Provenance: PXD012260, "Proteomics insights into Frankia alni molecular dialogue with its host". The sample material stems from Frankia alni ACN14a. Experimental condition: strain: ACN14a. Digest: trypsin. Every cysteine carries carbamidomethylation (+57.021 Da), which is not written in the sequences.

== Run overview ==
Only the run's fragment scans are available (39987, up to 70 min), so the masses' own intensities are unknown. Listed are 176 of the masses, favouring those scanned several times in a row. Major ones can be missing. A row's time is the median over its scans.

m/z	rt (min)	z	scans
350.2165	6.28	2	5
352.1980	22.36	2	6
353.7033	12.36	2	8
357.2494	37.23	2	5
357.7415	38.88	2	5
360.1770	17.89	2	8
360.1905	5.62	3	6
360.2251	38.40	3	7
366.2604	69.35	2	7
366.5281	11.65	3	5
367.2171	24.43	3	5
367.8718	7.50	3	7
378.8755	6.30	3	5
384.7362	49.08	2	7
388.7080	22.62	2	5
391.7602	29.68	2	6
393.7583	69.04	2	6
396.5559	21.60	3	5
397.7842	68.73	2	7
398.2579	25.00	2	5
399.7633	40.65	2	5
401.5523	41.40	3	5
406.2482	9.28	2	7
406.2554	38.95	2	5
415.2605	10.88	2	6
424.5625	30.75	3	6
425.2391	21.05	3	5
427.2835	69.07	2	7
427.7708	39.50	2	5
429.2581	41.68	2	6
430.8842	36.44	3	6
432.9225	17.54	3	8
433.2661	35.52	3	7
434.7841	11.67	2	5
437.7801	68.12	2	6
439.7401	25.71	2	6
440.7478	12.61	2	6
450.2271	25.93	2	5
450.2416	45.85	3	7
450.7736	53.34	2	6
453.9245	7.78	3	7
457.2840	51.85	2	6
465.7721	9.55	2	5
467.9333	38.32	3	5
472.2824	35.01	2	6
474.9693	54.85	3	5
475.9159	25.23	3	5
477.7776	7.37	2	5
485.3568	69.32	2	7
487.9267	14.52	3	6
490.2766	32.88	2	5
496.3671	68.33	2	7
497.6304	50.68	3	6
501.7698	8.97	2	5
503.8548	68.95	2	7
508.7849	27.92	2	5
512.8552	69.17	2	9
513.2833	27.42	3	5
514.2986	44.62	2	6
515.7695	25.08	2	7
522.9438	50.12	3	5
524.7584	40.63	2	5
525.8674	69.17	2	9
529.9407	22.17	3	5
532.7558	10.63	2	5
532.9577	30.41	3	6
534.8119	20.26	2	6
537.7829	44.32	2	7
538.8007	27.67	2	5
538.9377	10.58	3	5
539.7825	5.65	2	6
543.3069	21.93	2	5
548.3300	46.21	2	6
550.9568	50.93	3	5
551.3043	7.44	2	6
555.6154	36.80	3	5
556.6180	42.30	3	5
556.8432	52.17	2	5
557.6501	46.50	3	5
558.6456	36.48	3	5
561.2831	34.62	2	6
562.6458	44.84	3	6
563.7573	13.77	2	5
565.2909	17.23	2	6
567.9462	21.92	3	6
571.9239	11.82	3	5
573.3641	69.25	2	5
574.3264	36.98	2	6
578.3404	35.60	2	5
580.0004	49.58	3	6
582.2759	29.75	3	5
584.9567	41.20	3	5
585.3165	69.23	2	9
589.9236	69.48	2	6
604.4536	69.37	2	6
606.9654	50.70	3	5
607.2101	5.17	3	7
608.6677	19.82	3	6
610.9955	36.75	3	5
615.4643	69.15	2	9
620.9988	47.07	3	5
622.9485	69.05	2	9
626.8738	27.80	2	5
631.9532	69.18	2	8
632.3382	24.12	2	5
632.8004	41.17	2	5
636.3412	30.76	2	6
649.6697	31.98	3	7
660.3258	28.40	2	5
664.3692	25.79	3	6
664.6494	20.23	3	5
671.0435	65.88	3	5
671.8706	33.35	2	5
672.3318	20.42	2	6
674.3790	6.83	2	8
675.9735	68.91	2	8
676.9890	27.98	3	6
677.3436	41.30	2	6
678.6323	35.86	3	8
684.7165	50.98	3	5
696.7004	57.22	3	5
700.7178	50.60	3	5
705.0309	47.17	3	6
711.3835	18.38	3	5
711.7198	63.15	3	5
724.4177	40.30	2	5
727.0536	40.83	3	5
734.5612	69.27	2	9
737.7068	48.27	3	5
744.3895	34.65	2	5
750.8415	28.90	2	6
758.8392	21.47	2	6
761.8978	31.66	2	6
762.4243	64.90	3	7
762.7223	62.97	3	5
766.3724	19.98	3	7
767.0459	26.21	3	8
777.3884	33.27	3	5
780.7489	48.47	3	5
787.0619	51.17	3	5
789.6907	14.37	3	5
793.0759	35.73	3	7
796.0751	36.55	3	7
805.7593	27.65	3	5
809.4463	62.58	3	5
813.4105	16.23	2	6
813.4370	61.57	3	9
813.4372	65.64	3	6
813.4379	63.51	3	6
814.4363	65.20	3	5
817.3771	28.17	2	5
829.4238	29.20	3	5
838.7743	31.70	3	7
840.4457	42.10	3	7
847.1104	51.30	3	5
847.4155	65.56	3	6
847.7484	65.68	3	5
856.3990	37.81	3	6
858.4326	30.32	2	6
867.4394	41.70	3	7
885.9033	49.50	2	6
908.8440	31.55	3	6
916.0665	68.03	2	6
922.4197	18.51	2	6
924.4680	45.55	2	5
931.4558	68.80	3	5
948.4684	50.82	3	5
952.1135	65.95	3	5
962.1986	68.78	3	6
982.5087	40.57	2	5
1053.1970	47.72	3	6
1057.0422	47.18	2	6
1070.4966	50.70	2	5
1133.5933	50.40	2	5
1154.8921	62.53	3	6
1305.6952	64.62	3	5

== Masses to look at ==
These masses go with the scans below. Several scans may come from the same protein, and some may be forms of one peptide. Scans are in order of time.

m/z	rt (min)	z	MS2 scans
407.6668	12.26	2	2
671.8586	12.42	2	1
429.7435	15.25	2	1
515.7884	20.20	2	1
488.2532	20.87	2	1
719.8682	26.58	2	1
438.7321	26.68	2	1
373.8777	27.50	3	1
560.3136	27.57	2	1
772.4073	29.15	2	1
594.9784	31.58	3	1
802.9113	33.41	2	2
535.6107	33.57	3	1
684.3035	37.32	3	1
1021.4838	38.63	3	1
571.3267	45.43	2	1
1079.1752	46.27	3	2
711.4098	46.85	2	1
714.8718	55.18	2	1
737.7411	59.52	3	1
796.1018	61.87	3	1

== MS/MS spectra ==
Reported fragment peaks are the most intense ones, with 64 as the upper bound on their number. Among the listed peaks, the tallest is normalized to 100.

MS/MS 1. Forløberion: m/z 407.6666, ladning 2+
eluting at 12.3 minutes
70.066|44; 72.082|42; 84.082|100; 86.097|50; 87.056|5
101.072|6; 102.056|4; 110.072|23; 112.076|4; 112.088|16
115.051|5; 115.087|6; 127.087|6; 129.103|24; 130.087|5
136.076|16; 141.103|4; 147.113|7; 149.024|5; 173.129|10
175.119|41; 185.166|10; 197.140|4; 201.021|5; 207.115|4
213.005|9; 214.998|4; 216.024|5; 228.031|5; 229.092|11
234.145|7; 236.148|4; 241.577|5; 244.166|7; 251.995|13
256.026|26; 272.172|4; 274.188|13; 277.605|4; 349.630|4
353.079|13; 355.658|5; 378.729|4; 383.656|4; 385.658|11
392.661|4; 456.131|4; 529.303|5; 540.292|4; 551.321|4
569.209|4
Fragment ions: none
Possible peptides: unidentified

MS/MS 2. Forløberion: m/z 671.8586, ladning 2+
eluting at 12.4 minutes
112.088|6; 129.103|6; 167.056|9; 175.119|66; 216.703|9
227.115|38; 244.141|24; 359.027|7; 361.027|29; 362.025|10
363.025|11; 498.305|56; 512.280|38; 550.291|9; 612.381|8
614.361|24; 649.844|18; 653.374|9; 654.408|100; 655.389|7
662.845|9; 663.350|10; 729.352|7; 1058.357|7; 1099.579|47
Fragment ions: 112.088 = immonium R-17, 175.119 = y1, 227.115 = b2-17, 244.141 = b2, 550.291 = y11^2+, 614.361 = y6, 663.350 = p-17^2+, 729.352 = b7, 1099.579 = y11
Possible peptides:
- SRPTGTEPATAVR - medium

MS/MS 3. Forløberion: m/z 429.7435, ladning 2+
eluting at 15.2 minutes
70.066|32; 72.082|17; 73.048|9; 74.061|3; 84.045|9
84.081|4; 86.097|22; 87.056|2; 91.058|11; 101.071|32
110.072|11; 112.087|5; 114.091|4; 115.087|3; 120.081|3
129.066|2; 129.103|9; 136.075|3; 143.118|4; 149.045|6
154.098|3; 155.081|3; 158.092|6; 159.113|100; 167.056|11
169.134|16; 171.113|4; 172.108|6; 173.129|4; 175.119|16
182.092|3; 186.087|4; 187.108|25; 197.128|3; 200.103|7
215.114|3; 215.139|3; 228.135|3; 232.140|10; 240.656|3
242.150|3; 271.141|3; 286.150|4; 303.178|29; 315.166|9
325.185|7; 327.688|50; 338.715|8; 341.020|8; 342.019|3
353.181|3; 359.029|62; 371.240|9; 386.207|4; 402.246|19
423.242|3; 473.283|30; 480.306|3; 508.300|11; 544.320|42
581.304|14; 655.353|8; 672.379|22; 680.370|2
Fragment ions: 72.082 = immonium V, 84.045 = immonium Q-17, 101.071 = immonium Q, 112.087 = immonium R-17, 129.066 = int. AG, 143.118 = int. AV-28, 158.092 = y1-17, 159.113 = a2, 171.113 = int. AV, 172.108 = int. QA-28, 175.119 = y1, 187.108 = b2, 200.103 = int. QA, 215.114 = y2-17, 228.135 = int. VQ, 232.140 = y2, 242.150 = int. AAV, 271.141 = int. QAA, 286.150 = y3-17, 303.178 = y3, 315.166 = b3, 386.207 = b4, 402.246 = y4, 473.283 = y5, 544.320 = y6, 655.353 = y7-17, 672.379 = y7
Possible peptides:
- SVQAAVAGR - high
Probably mixed in: LTRHPVGTFTR, charge 3, m/z 428.91; its peaks: 215.139 = b2, 371.240 = b3, 508.300 = b4, 581.304 = y5, 680.370 = y6

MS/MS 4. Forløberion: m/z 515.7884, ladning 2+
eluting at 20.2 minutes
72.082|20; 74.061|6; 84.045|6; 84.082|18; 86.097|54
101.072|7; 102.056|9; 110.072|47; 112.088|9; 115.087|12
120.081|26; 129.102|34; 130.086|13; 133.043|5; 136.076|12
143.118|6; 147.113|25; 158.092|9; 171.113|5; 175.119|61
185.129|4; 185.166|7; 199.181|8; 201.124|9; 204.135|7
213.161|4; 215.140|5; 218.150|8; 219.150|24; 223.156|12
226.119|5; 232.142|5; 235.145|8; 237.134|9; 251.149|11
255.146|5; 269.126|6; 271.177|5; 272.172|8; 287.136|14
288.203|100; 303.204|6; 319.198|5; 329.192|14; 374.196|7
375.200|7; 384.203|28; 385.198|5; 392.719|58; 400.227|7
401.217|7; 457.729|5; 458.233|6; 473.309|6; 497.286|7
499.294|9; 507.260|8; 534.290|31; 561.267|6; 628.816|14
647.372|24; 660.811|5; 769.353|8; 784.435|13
Fragment ions: 72.082 = immonium V, 74.061 = immonium T, 84.082 = immonium K-17, 86.097 = immonium L/I, 110.072 = immonium H, 120.081 = immonium F, 129.102 = y1-18, 130.086 = y1-17, 143.118 = int. IG-28, 147.113 = y1, 171.113 = int. IG, 201.124 = y2-17, 218.150 = y2, 219.150 = a2, 223.156 = int. HI-28, 237.134 = int. VH, 251.149 = int. HI, 319.198 = y3, 384.203 = b3, 392.719 = y8^2+, 497.286 = b4, 534.290 = y6, 647.372 = y7, 784.435 = y8
Possible peptides:
- FVHIGSATAK - high

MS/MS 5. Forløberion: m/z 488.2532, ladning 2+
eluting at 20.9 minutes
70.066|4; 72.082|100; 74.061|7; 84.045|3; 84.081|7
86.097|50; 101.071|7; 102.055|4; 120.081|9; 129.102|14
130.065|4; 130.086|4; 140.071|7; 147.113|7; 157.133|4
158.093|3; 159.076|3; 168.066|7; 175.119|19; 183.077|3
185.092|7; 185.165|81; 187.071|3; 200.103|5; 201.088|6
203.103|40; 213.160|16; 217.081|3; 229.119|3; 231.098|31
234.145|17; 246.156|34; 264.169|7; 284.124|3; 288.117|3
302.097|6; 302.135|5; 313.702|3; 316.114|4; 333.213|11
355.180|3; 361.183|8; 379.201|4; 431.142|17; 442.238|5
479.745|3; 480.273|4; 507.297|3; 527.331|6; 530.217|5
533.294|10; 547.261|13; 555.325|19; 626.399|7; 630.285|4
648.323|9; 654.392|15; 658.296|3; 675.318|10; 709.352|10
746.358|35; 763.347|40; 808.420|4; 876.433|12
Fragment ions: 72.082 = immonium V, 84.045 = immonium E-18, 84.081 = immonium K-17, 86.097 = immonium L/I, 102.055 = immonium E, 129.102 = y1-18, 130.086 = y1-17, 147.113 = y1, 159.076 = int. DA-28, 183.077 = int. AE-18, 185.165 = a2, 187.071 = int. DA, 201.088 = int. AE, 213.160 = b2, 229.119 = int. LD, 234.145 = y2, 302.097 = int. DDA, 316.114 = int. DAE, 333.213 = y3, 431.142 = int. DDAE, 479.745 = p-17^2+, 533.294 = y5, 648.323 = y6, 763.347 = y7, 876.433 = y8
Possible peptides:
- VLDDAEVSK - high
Probably mixed in: TEAQWDAR, charge 2, m/z 488.73; its peaks: 175.119 = y1, 231.098 = b2, 246.156 = y2, 302.135 = b3, 361.183 = y3, 547.261 = y4, 675.318 = y5, 746.358 = y6

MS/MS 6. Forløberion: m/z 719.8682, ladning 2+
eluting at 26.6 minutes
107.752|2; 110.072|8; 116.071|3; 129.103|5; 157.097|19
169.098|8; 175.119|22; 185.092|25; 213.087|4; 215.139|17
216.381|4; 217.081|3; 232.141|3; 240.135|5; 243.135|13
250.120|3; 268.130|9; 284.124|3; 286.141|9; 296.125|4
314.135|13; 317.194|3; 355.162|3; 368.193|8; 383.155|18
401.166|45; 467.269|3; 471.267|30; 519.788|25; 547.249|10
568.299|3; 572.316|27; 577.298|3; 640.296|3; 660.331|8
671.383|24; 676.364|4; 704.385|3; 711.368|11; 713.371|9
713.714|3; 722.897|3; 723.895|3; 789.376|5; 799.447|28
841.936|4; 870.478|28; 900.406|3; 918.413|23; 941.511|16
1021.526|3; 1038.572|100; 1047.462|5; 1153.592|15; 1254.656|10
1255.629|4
Fragment ions: 157.097 = a2, 169.098 = int. PA, 175.119 = y1, 185.092 = b2, 213.087 = int. DP, 217.081 = int. TD, 232.141 = y2, 240.135 = int. PAA, 268.130 = b3-18, 284.124 = int. DPA, 286.141 = b3, 296.125 = int. PTD-18, 314.135 = int. PTD, 355.162 = int. DPAA, 368.193 = int. PAAQ, 383.155 = b4-18, 401.166 = b4, 471.267 = y5, 519.788 = y11^2+, 568.299 = y12-18^2+, 572.316 = y6, 577.298 = y12^2+, 640.296 = b7, 671.383 = y7, 799.447 = y8, 870.478 = y9, 941.511 = y10, 1038.572 = y11, 1153.592 = y12, 1254.656 = y13
Possible peptides:
- SPTDPAAQVTPAAGR - high

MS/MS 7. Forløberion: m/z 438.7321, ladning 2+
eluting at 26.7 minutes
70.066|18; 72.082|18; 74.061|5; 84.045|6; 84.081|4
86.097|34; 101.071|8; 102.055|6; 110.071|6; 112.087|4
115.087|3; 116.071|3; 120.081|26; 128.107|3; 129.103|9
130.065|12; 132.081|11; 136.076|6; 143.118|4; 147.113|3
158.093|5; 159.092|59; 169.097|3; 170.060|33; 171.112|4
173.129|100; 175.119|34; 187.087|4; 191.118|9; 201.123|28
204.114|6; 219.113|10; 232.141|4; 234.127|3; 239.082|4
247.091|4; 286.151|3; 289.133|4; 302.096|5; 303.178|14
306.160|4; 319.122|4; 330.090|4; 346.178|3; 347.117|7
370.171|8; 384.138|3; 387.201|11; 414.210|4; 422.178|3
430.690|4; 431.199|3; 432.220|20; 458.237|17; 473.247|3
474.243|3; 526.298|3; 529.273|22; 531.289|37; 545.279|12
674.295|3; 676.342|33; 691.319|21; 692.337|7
Fragment ions: 70.066 = immonium P, 72.082 = immonium V, 74.061 = a1, 112.087 = immonium R-17, 120.081 = immonium F, 158.093 = y1-17, 169.097 = int. AP, 173.129 = a2, 175.119 = y1, 191.118 = int. FA-28, 201.123 = b2, 219.113 = int. FA, 370.171 = y3-17, 387.201 = y3, 458.237 = y4, 529.273 = y5, 676.342 = y6
Possible peptides:
- TVFAAPDR - high
Probably mixed in: WCVEAGR, charge 2, m/z 439.20; its peaks: 232.141 = y2, 303.178 = y3, 347.117 = b2, 432.220 = y4, 531.289 = y5, 691.319 = y6

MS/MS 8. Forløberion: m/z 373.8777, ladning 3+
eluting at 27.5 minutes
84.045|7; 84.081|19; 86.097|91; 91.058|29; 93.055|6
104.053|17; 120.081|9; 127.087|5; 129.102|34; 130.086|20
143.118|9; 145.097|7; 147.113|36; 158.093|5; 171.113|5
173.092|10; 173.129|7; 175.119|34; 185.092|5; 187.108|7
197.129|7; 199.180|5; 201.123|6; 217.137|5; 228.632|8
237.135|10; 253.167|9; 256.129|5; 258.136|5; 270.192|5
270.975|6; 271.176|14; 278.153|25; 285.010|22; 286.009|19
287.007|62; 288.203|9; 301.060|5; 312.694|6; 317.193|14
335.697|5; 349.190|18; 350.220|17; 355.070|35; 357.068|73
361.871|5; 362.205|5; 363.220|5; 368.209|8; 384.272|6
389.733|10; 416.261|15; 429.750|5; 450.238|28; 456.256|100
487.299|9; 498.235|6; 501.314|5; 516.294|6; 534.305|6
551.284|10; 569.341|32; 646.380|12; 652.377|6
Fragment ions: 84.081 = immonium K-17, 86.097 = immonium L/I, 104.053 = immonium M, 127.087 = b2-17^2+, 129.102 = y1-18, 130.086 = y1-17, 145.097 = int. TA-28, 147.113 = y1, 173.092 = int. TA, 228.632 = b4^2+, 253.167 = b2-17, 270.192 = b2, 278.153 = y2, 335.697 = b6^2+, 349.190 = y3, 450.238 = y4, 456.256 = b4, 551.284 = y5, 569.341 = b5, 652.377 = b6-18
Possible peptides:
- LRADLTTAMK - high

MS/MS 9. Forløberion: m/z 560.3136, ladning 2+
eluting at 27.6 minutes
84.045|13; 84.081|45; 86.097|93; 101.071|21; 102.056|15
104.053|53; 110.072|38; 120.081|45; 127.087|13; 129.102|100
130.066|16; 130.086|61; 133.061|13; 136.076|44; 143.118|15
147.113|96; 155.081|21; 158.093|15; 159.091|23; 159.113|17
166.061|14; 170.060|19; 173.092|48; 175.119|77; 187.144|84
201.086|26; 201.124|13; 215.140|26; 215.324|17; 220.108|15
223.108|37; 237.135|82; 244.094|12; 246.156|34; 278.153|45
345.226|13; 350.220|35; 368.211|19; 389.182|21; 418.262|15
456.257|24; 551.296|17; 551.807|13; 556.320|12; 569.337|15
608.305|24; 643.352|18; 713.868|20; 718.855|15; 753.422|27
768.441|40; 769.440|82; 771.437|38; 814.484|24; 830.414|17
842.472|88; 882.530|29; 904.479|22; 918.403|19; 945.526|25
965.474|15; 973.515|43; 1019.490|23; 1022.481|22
Same neutral mass as scan 8, in a different charge state and at about the same time. Shared peaks include that scan's b4, b5, y1 and y2.
Fragment ions: 84.081 = immonium K-17, 86.097 = immonium L/I, 104.053 = immonium M, 129.102 = y1-18, 130.086 = y1-17, 147.113 = y1, 278.153 = y2, 456.257 = b4, 569.337 = b5, 753.422 = b7-18, 771.437 = b7, 814.484 = a8, 842.472 = b8, 973.515 = b9
Possible peptides:
- LRADLTTAMK - high

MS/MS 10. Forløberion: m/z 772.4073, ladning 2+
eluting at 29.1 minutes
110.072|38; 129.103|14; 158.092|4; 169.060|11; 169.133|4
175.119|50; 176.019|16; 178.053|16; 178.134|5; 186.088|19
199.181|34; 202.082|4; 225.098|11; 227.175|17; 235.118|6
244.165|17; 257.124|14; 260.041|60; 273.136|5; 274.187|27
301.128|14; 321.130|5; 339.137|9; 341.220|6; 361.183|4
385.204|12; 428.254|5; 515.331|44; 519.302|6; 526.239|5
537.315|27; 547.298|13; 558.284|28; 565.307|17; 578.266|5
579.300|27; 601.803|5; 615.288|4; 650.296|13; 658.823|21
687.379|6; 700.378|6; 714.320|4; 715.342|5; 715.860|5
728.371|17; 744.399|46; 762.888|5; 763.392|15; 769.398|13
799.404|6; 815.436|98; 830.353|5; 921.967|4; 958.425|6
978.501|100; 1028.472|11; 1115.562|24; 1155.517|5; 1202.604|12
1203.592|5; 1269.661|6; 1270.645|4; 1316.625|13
Fragment ions: 110.072 = immonium H, 158.092 = y1-17, 175.119 = y1, 186.088 = int. AGG, 199.181 = a2, 202.082 = int. NS, 225.098 = int. SH, 227.175 = b2, 273.136 = int. HY-28, 274.187 = y2, 301.128 = int. HY, 341.220 = b3, 428.254 = b4, 515.331 = y4, 537.315 = a5, 547.298 = b5-18, 558.284 = y10^2+, 565.307 = b5, 601.803 = y11^2+, 650.296 = y12-17^2+, 658.823 = y12^2+, 687.379 = y6, 700.378 = a6, 728.371 = b6, 744.399 = y7, 762.888 = p-18^2+, 763.392 = p-17^2+, 799.404 = b7, 815.436 = y8, 978.501 = y9, 1028.472 = b10, 1115.562 = y10, 1202.604 = y11, 1316.625 = y12
Possible peptides:
- LINSHYAGGDIQVR picked at isotope +1 - high

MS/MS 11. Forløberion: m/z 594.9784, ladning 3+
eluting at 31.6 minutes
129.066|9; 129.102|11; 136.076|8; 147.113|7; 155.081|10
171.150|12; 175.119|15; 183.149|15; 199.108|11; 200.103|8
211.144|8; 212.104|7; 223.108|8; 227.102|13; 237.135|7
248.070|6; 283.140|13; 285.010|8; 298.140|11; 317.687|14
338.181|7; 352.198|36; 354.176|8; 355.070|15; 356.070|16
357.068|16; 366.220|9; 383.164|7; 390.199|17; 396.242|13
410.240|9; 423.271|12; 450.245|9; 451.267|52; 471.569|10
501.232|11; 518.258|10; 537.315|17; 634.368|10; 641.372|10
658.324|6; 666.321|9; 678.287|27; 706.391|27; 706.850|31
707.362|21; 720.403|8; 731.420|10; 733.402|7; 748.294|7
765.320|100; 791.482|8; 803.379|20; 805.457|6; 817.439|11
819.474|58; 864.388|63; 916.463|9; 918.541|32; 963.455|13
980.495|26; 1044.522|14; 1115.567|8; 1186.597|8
Fragment ions: none
Possible peptides: no peptide assigned

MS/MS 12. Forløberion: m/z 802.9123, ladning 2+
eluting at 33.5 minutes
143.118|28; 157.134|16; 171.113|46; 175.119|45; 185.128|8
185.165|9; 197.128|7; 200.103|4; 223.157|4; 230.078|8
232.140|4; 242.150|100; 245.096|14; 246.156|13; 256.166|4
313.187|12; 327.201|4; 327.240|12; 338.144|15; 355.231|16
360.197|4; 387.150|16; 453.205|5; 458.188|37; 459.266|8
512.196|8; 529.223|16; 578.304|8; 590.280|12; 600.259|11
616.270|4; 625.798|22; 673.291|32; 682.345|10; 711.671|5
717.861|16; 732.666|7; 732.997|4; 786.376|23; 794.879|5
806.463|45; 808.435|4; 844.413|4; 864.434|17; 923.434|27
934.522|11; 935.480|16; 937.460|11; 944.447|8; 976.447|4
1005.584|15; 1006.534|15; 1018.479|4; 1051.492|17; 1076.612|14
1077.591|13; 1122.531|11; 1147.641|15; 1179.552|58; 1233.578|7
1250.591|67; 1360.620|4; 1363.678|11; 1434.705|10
Fragment ions: 143.118 = a2, 157.134 = int. AI-28, 171.113 = b2, 175.119 = y1, 185.128 = int. AI, 200.103 = int. AQ, 242.150 = b3, 256.166 = int. AIA, 313.187 = int. AIAG, 327.240 = a4, 355.231 = b4, 453.205 = y3, 590.280 = y10^2+, 616.270 = y4, 625.798 = y11^2+, 673.291 = y5, 682.345 = y12^2+, 717.861 = y13^2+, 786.376 = y6, 923.434 = y7, 1051.492 = y8, 1122.531 = y9, 1179.552 = y10, 1250.591 = y11, 1363.678 = y12, 1434.705 = y13
Possible peptides:
- AVAIAGAQHIGYYDR - high

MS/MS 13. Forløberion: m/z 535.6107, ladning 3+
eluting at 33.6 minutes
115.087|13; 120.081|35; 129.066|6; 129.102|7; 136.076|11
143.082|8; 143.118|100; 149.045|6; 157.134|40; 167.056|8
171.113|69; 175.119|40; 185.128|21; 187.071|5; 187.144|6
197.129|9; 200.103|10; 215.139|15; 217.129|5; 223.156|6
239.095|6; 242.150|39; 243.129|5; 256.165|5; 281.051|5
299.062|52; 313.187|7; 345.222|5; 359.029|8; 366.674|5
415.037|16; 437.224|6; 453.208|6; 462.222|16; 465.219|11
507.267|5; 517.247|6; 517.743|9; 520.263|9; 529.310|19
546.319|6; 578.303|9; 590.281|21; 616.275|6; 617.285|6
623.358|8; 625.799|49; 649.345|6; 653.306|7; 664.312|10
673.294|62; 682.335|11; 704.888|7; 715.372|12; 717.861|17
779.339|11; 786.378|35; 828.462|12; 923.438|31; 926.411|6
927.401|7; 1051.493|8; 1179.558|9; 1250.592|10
Same neutral mass as scan 12, at another charge and at about the same time. Shared peaks include scan 12's y7, y8, y10, y10^2+, y11, y11^2+, y12^2+ and y13^2+.
Fragment ions: 129.066 = int. AG, 136.076 = immonium Y, 143.118 = a2, 157.134 = int. AI-28, 171.113 = b2, 175.119 = y1, 185.128 = int. AI, 200.103 = int. AQ, 242.150 = b3, 256.165 = int. AIA, 313.187 = int. AIAG, 453.208 = y3, 462.222 = y7^2+, 517.247 = y8-18^2+, 517.743 = y8-17^2+, 590.281 = y10^2+, 616.275 = y4, 617.285 = y11-17^2+, 625.799 = y11^2+, 673.294 = y5, 682.335 = y12^2+, 717.861 = y13^2+, 786.378 = y6, 923.438 = y7, 1051.493 = y8, 1179.558 = y10, 1250.592 = y11
Possible peptides:
- AVAIAGAQHIGYYDR - high

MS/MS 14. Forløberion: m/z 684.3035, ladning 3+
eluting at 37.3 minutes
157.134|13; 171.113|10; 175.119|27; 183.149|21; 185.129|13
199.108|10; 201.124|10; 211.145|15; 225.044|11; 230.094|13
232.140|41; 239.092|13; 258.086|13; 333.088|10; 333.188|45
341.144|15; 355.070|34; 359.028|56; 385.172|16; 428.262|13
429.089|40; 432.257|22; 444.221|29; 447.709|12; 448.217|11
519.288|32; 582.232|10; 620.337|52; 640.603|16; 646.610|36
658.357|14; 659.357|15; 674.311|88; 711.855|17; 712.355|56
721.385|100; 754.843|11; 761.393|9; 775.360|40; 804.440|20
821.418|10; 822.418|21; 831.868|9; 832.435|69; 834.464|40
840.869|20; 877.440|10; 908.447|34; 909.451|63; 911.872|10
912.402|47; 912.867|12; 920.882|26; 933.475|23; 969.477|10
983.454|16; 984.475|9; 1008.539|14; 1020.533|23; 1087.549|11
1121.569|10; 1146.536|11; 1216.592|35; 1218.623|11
Fragment ions: 175.119 = y1, 183.149 = a2, 211.145 = b2, 333.088 = int. CGD, 333.188 = y3, 447.709 = y8-18^2+, 448.217 = y4, 646.610 = y17^3+, 674.311 = y6, 754.843 = y13^2+, 775.360 = y7, 831.868 = y15-18^2+, 840.869 = y15^2+, 911.872 = y16-18^2+, 920.882 = y16^2+, 983.454 = y9
Possible peptides:
- LPCGDFSQYAHTPEDGTR - high
Probably mixed in: IATGRDFAPTGELTTSGVTR, charge 3, m/z 684.03; its peaks: 185.129 = b2, 432.257 = y4, 519.288 = y5, 620.337 = y6, 721.385 = y7, 761.393 = b7, 832.435 = b8, 834.464 = y8, 1020.533 = y10, 1087.549 = b11, 1216.592 = b12

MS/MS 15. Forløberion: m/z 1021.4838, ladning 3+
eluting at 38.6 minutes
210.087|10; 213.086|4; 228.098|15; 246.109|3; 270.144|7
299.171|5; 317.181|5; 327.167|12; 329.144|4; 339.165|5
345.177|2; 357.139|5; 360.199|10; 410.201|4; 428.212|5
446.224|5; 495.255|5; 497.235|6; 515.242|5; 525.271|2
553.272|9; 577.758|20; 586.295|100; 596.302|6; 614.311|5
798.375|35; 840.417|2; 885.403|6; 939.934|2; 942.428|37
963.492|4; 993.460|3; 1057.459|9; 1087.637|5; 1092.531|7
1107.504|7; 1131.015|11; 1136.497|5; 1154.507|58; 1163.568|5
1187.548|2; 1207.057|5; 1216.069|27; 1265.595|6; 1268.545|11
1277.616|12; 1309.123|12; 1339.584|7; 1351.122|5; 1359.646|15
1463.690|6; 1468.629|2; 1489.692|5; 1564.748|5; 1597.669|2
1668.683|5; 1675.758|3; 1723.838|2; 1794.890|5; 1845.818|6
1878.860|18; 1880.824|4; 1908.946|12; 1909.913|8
Fragment ions: 213.086 = int. PD, 228.098 = b3-18, 246.109 = b3, 317.181 = a4, 327.167 = b4-18, 345.177 = b4, 357.139 = int. PDGS, 360.199 = y3, 428.212 = b5-18, 446.224 = b5, 515.242 = b6-18, 577.758 = y11^2+, 586.295 = y5, 614.311 = b7-18, 798.375 = y7, 885.403 = y8, 939.934 = y18^2+, 942.428 = y9, 1057.459 = y10, 1131.015 = y22^2+, 1136.497 = y11-18, 1154.507 = y11, 1187.548 = y23^2+, 1207.057 = y24-18^2+, 1216.069 = y24^2+, 1265.595 = y25^2+, 1268.545 = y12, 1309.123 = y26^2+, 1339.584 = y13, 1351.122 = y27-17^2+, 1359.646 = y27^2+, 1468.629 = y14, 1597.669 = y15, 1668.683 = y16, 1723.838 = b18, 1794.890 = b19, 1878.860 = y18, 1908.946 = b20
Possible peptides:
- ASSVTSVGLGSTHPLAEEANPDGSPDPEGQR - high

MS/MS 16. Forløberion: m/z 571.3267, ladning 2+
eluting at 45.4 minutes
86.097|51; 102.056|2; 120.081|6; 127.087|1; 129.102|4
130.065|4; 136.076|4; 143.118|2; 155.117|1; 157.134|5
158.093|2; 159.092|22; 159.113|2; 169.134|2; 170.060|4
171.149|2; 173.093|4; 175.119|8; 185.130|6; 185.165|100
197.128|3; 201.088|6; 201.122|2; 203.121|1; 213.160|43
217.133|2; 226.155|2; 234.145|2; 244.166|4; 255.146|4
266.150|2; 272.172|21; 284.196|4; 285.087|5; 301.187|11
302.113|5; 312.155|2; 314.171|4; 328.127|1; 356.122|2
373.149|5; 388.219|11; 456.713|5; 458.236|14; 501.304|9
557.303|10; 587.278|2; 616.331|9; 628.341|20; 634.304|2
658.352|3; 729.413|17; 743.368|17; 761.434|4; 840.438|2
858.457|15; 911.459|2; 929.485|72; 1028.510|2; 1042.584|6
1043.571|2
Fragment ions: 86.097 = immonium L/I, 102.056 = immonium E, 129.102 = y1-18, 157.134 = int. LA-28, 173.093 = int. AE-28, 185.130 = int. LA, 185.165 = a2, 201.088 = int. AE, 201.122 = int. LS, 213.160 = b2, 226.155 = y2-18, 244.166 = y2, 284.196 = b3, 301.187 = y3, 314.171 = int. LAE, 388.219 = y4, 501.304 = y5, 616.331 = y6, 729.413 = y7, 840.438 = y8-18, 858.457 = y8, 929.485 = y9, 1042.584 = y10
Possible peptides:
- VLAELDLSGPK - high

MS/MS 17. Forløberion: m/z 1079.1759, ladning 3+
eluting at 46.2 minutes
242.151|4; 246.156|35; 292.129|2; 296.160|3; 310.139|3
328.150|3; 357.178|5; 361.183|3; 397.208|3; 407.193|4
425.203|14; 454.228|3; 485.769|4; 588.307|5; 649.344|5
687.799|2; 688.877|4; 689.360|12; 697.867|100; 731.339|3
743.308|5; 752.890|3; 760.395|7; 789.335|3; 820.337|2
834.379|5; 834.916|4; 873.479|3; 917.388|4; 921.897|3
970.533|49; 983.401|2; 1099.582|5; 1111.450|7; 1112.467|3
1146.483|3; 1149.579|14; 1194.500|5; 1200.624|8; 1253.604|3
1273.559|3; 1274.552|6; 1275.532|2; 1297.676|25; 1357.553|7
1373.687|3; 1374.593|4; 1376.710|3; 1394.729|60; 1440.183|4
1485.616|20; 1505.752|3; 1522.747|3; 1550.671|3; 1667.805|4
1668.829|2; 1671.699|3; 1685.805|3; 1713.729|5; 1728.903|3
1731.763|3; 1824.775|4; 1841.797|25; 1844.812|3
Fragment ions: 242.151 = b3, 246.156 = y2, 292.129 = int. YQ, 296.160 = int. PPT, 310.139 = int. PTE-18, 328.150 = int. PTE, 357.178 = b4, 361.183 = y3, 397.208 = int. LADP, 425.203 = int. PPTE, 454.228 = b5, 485.769 = y10^2+, 588.307 = y6, 649.344 = y13^2+, 689.360 = y7, 697.867 = y14^2+, 731.339 = b7, 752.890 = y15-18^2+, 760.395 = y8, 834.916 = y16-17^2+, 873.479 = y9, 970.533 = y10, 1099.582 = y11, 1200.624 = y12, 1273.559 = b12, 1297.676 = y13, 1376.710 = y14-18, 1394.729 = y14, 1440.183 = y27^2+, 1505.752 = y15-17, 1550.671 = b15, 1668.829 = y16-17, 1713.729 = b16, 1824.775 = b17-17, 1841.797 = b17
Possible peptides:
- GLADPNYGGYHQGGYYQPPTEPLATGAVDAR - high

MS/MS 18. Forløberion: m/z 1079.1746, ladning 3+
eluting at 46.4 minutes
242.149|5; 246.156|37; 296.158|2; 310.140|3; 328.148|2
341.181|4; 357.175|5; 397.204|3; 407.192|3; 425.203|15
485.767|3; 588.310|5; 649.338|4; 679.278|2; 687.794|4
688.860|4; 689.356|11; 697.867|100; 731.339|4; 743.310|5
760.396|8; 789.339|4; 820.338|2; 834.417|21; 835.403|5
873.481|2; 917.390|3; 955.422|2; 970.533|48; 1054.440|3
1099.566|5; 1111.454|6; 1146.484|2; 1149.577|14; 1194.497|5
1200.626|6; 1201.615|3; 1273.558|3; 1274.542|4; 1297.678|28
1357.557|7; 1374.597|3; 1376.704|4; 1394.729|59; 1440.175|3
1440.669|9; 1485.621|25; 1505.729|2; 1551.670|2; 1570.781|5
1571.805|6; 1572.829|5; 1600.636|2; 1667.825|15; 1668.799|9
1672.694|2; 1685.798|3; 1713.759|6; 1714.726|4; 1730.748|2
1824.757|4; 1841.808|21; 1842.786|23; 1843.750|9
The same precursor as scan 17 and at about the same time. Shared peaks include that scan's y10^2+, y11, y12, y13, y13^2+, y14, y14^2+ and y27^2+.
Fragment ions: 242.149 = b3, 246.156 = y2, 296.158 = int. PPT, 310.140 = int. PTE-18, 328.148 = int. PTE, 357.175 = b4, 425.203 = int. PPTE, 485.767 = y10^2+, 588.310 = y6, 649.338 = y13^2+, 688.860 = y14-18^2+, 689.356 = y7, 697.867 = y14^2+, 731.339 = b7, 760.396 = y8, 834.417 = y16-18^2+, 873.481 = y9, 970.533 = y10, 1099.566 = y11, 1200.626 = y12, 1273.558 = b12, 1297.678 = y13, 1376.704 = y14-18, 1394.729 = y14, 1440.175 = y27^2+, 1440.669 = y27^2+ isotope, 1667.825 = y16-18, 1824.757 = b17-17, 1841.808 = b17
Possible peptides:
- GLADPNYGGYHQGGYYQPPTEPLATGAVDAR - high

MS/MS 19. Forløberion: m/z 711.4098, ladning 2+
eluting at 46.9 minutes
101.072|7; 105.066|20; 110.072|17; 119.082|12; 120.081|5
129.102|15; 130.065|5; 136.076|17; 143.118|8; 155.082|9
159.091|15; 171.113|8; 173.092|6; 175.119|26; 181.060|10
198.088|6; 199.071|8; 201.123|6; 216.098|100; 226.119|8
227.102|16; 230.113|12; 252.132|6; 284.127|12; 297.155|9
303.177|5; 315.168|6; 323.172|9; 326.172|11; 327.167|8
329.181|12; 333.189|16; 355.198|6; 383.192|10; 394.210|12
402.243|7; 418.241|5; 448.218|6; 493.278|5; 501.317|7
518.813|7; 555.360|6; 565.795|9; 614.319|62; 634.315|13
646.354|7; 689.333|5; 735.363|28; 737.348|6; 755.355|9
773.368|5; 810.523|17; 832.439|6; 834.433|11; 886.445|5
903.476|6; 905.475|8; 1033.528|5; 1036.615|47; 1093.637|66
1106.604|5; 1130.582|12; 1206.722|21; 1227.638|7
Fragment ions: 101.072 = immonium Q, 175.119 = y1, 198.088 = b2-18, 199.071 = b2-17, 216.098 = b2, 303.177 = y2, 326.172 = int. PEV, 329.181 = b3, 383.192 = int. GPEV, 402.243 = y3, 501.317 = y4, 518.813 = y9^2+, 810.523 = y7, 1036.615 = y9, 1093.637 = y10, 1206.722 = y11
Possible peptides:
- SQLGPEVPIVVQR - high

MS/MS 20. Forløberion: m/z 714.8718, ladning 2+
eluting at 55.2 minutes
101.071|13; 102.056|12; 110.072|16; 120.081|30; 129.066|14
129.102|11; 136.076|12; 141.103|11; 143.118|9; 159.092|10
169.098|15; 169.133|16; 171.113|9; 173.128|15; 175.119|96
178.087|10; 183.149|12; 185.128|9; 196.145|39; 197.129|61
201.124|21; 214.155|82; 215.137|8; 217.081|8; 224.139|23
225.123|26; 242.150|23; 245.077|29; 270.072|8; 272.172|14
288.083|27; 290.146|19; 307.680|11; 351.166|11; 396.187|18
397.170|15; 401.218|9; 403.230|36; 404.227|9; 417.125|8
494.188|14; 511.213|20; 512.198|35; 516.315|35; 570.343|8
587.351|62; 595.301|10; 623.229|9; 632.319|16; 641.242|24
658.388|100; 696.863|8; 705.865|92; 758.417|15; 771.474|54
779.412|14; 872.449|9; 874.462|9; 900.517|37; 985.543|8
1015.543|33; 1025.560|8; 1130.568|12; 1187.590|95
Fragment ions: 101.071 = a1, 102.056 = immonium E, 143.118 = int. LG-28, 171.113 = int. LG, 175.119 = y1, 185.128 = int. LA, 214.155 = a2, 217.081 = int. DE-28, 224.139 = b2-18, 225.123 = b2-17, 242.150 = b2, 245.077 = int. DE, 288.083 = int. GDD, 290.146 = y2, 396.187 = b4-18, 397.170 = b4-17, 403.230 = y3, 417.125 = int. GDDE, 511.213 = b5-18, 512.198 = b5-17, 516.315 = y4, 587.351 = y5, 641.242 = b6-17, 658.388 = y6, 705.865 = p-18^2+, 771.474 = y7, 900.517 = y8, 1015.543 = y9, 1130.568 = y10, 1187.590 = y11
Possible peptides:
- QLGDDELAAIIDR - high

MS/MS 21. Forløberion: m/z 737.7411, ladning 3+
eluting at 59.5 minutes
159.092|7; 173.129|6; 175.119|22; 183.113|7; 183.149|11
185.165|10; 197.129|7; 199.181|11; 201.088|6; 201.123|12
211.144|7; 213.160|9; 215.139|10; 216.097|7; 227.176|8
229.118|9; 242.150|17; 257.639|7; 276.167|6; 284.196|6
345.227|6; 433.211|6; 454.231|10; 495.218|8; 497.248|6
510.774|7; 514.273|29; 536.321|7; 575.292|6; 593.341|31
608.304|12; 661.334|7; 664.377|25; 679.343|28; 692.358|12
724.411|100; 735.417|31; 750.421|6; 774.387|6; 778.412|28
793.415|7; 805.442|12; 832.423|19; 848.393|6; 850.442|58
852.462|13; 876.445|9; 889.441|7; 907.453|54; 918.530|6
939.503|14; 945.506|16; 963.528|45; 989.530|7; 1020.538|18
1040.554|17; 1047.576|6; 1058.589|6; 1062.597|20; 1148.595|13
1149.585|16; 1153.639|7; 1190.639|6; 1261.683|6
Fragment ions: 173.129 = a2, 175.119 = y1, 183.113 = b2-18, 201.123 = b2, 257.639 = y5^2+, 284.196 = int. VAL, 433.211 = int. AFDV, 497.248 = y5-17, 514.273 = y5, 724.411 = y7, 832.423 = b8, 852.462 = y8, 939.503 = y9, 945.506 = b9, 1040.554 = y10, 1058.589 = b10, 1153.639 = y11
Possible peptides:
- ISQAFDVALLLTSQPLPAGNR - high

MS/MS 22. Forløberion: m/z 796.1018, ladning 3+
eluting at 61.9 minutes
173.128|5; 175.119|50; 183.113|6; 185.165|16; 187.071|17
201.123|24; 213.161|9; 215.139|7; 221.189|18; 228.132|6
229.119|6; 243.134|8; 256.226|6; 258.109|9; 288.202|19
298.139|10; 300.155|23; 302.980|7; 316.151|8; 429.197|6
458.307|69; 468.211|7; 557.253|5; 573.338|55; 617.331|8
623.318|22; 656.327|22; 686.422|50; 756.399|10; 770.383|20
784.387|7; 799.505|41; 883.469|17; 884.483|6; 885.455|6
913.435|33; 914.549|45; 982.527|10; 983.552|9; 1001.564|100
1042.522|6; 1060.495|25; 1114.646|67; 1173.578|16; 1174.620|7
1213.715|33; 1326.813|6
Fragment ions: 173.128 = int. LS-28, 175.119 = y1, 183.113 = int. LS-18, 185.165 = int. LV-28, 187.071 = b2, 201.123 = int. LS, 213.161 = int. LV, 215.139 = int. IE-28, 229.119 = int. DL, 243.134 = int. IE, 258.109 = int. EQ, 288.202 = y2, 298.139 = int. LSD-18, 300.155 = b3, 316.151 = int. LSD, 429.197 = b4, 458.307 = y4, 557.253 = b5, 573.338 = y5, 656.327 = b6, 686.422 = y6, 784.387 = b8, 799.505 = y7, 913.435 = b9, 983.552 = y9-18, 1001.564 = y9, 1060.495 = b10, 1114.646 = y10, 1173.578 = b11, 1213.715 = y11, 1326.813 = y12
Possible peptides:
- DAIEQVGAEFLVLSDLLDGLLR - high

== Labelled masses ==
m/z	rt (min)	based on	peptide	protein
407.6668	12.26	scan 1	unknown	-
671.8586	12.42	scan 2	SRPTGTEPATAVR (uncertain)	Acyl-CoA synthetase (NDP forming) (Q0RDZ0), if the peptide is right
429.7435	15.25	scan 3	SVQAAVAGR	GatB/YqeY domain-containing protein (Q0RBL6)
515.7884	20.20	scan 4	FVHIGSATAK	Short chain dehydrogenase (Q0RK37)
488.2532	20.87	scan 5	VLDDAEVSK	GatB/YqeY domain-containing protein (Q0RBL6)
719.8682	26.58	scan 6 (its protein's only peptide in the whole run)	SPTDPAAQVTPAAGR	Histone acetyltransferase Rv0428c-like SH3 domain-containing protein (Q0RCS4) (rests on one peptide)
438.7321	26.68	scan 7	TVFAAPDR	Uncharacterized protein (Q0RNB7)
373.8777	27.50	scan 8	LRADLTTAMK	GatB/YqeY domain-containing protein (Q0RBL6)
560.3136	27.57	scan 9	LRADLTTAMK	GatB/YqeY domain-containing protein (Q0RBL6)
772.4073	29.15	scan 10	LINSHYAGGDIQVR picked at isotope +1	OmpA-like domain-containing protein (Q0RI95)
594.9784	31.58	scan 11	unknown	-
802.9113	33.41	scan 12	AVAIAGAQHIGYYDR	Uncharacterized protein (Q0RNB7)
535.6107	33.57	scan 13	AVAIAGAQHIGYYDR	Uncharacterized protein (Q0RNB7)
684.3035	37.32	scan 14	LPCGDFSQYAHTPEDGTR	OmpA-like domain-containing protein (Q0RI95)
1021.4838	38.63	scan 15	ASSVTSVGLGSTHPLAEEANPDGSPDPEGQR	OmpA-like domain-containing protein (Q0RI95)
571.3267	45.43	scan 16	VLAELDLSGPK	GatB/YqeY domain-containing protein (Q0RBL6)
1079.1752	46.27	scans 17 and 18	GLADPNYGGYHQGGYYQPPTEPLATGAVDAR	Uncharacterized protein (Q0RNB7)
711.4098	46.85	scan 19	SQLGPEVPIVVQR	Acyl-CoA synthetase (NDP forming) (Q0RDZ0)
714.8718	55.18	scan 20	QLGDDELAAIIDR	GatB/YqeY domain-containing protein (Q0RBL6)
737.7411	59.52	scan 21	ISQAFDVALLLTSQPLPAGNR	Acyl-CoA synthetase (NDP forming) (Q0RDZ0)
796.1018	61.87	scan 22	DAIEQVGAEFLVLSDLLDGLLR	Uncharacterized protein (Q0RNB7)

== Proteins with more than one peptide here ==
- Scans 3, 5, 8, 9, 16 and 20: 5 peptides of GatB/YqeY domain-containing protein (FRAAL6545, Q0RBL6). These scans cover residues 16-25, 54-62, 104-127 and 135-143 of its 160 residues.
- Scans 7, 12, 13, 17, 18 and 22: 4 peptides of Uncharacterized protein (FRAAL2323, Q0RNB7). These scans cover residues 33-47, 108-115, 157-187 and 306-327 of its 387 residues.
- Scans 10, 14 and 15: 3 peptides of OmpA-like domain-containing protein (FRAAL4134, Q0RI95). These scans cover residues 80-97, 162-175 and 209-239 of its 252 residues.
- Scans 19 and 21: 2 peptides of Acyl-CoA synthetase (NDP forming) (FRAAL5694, Q0RDZ0). These scans cover residues 463-483 and 709-721 of its 881 residues. Scan 2 may belong here too.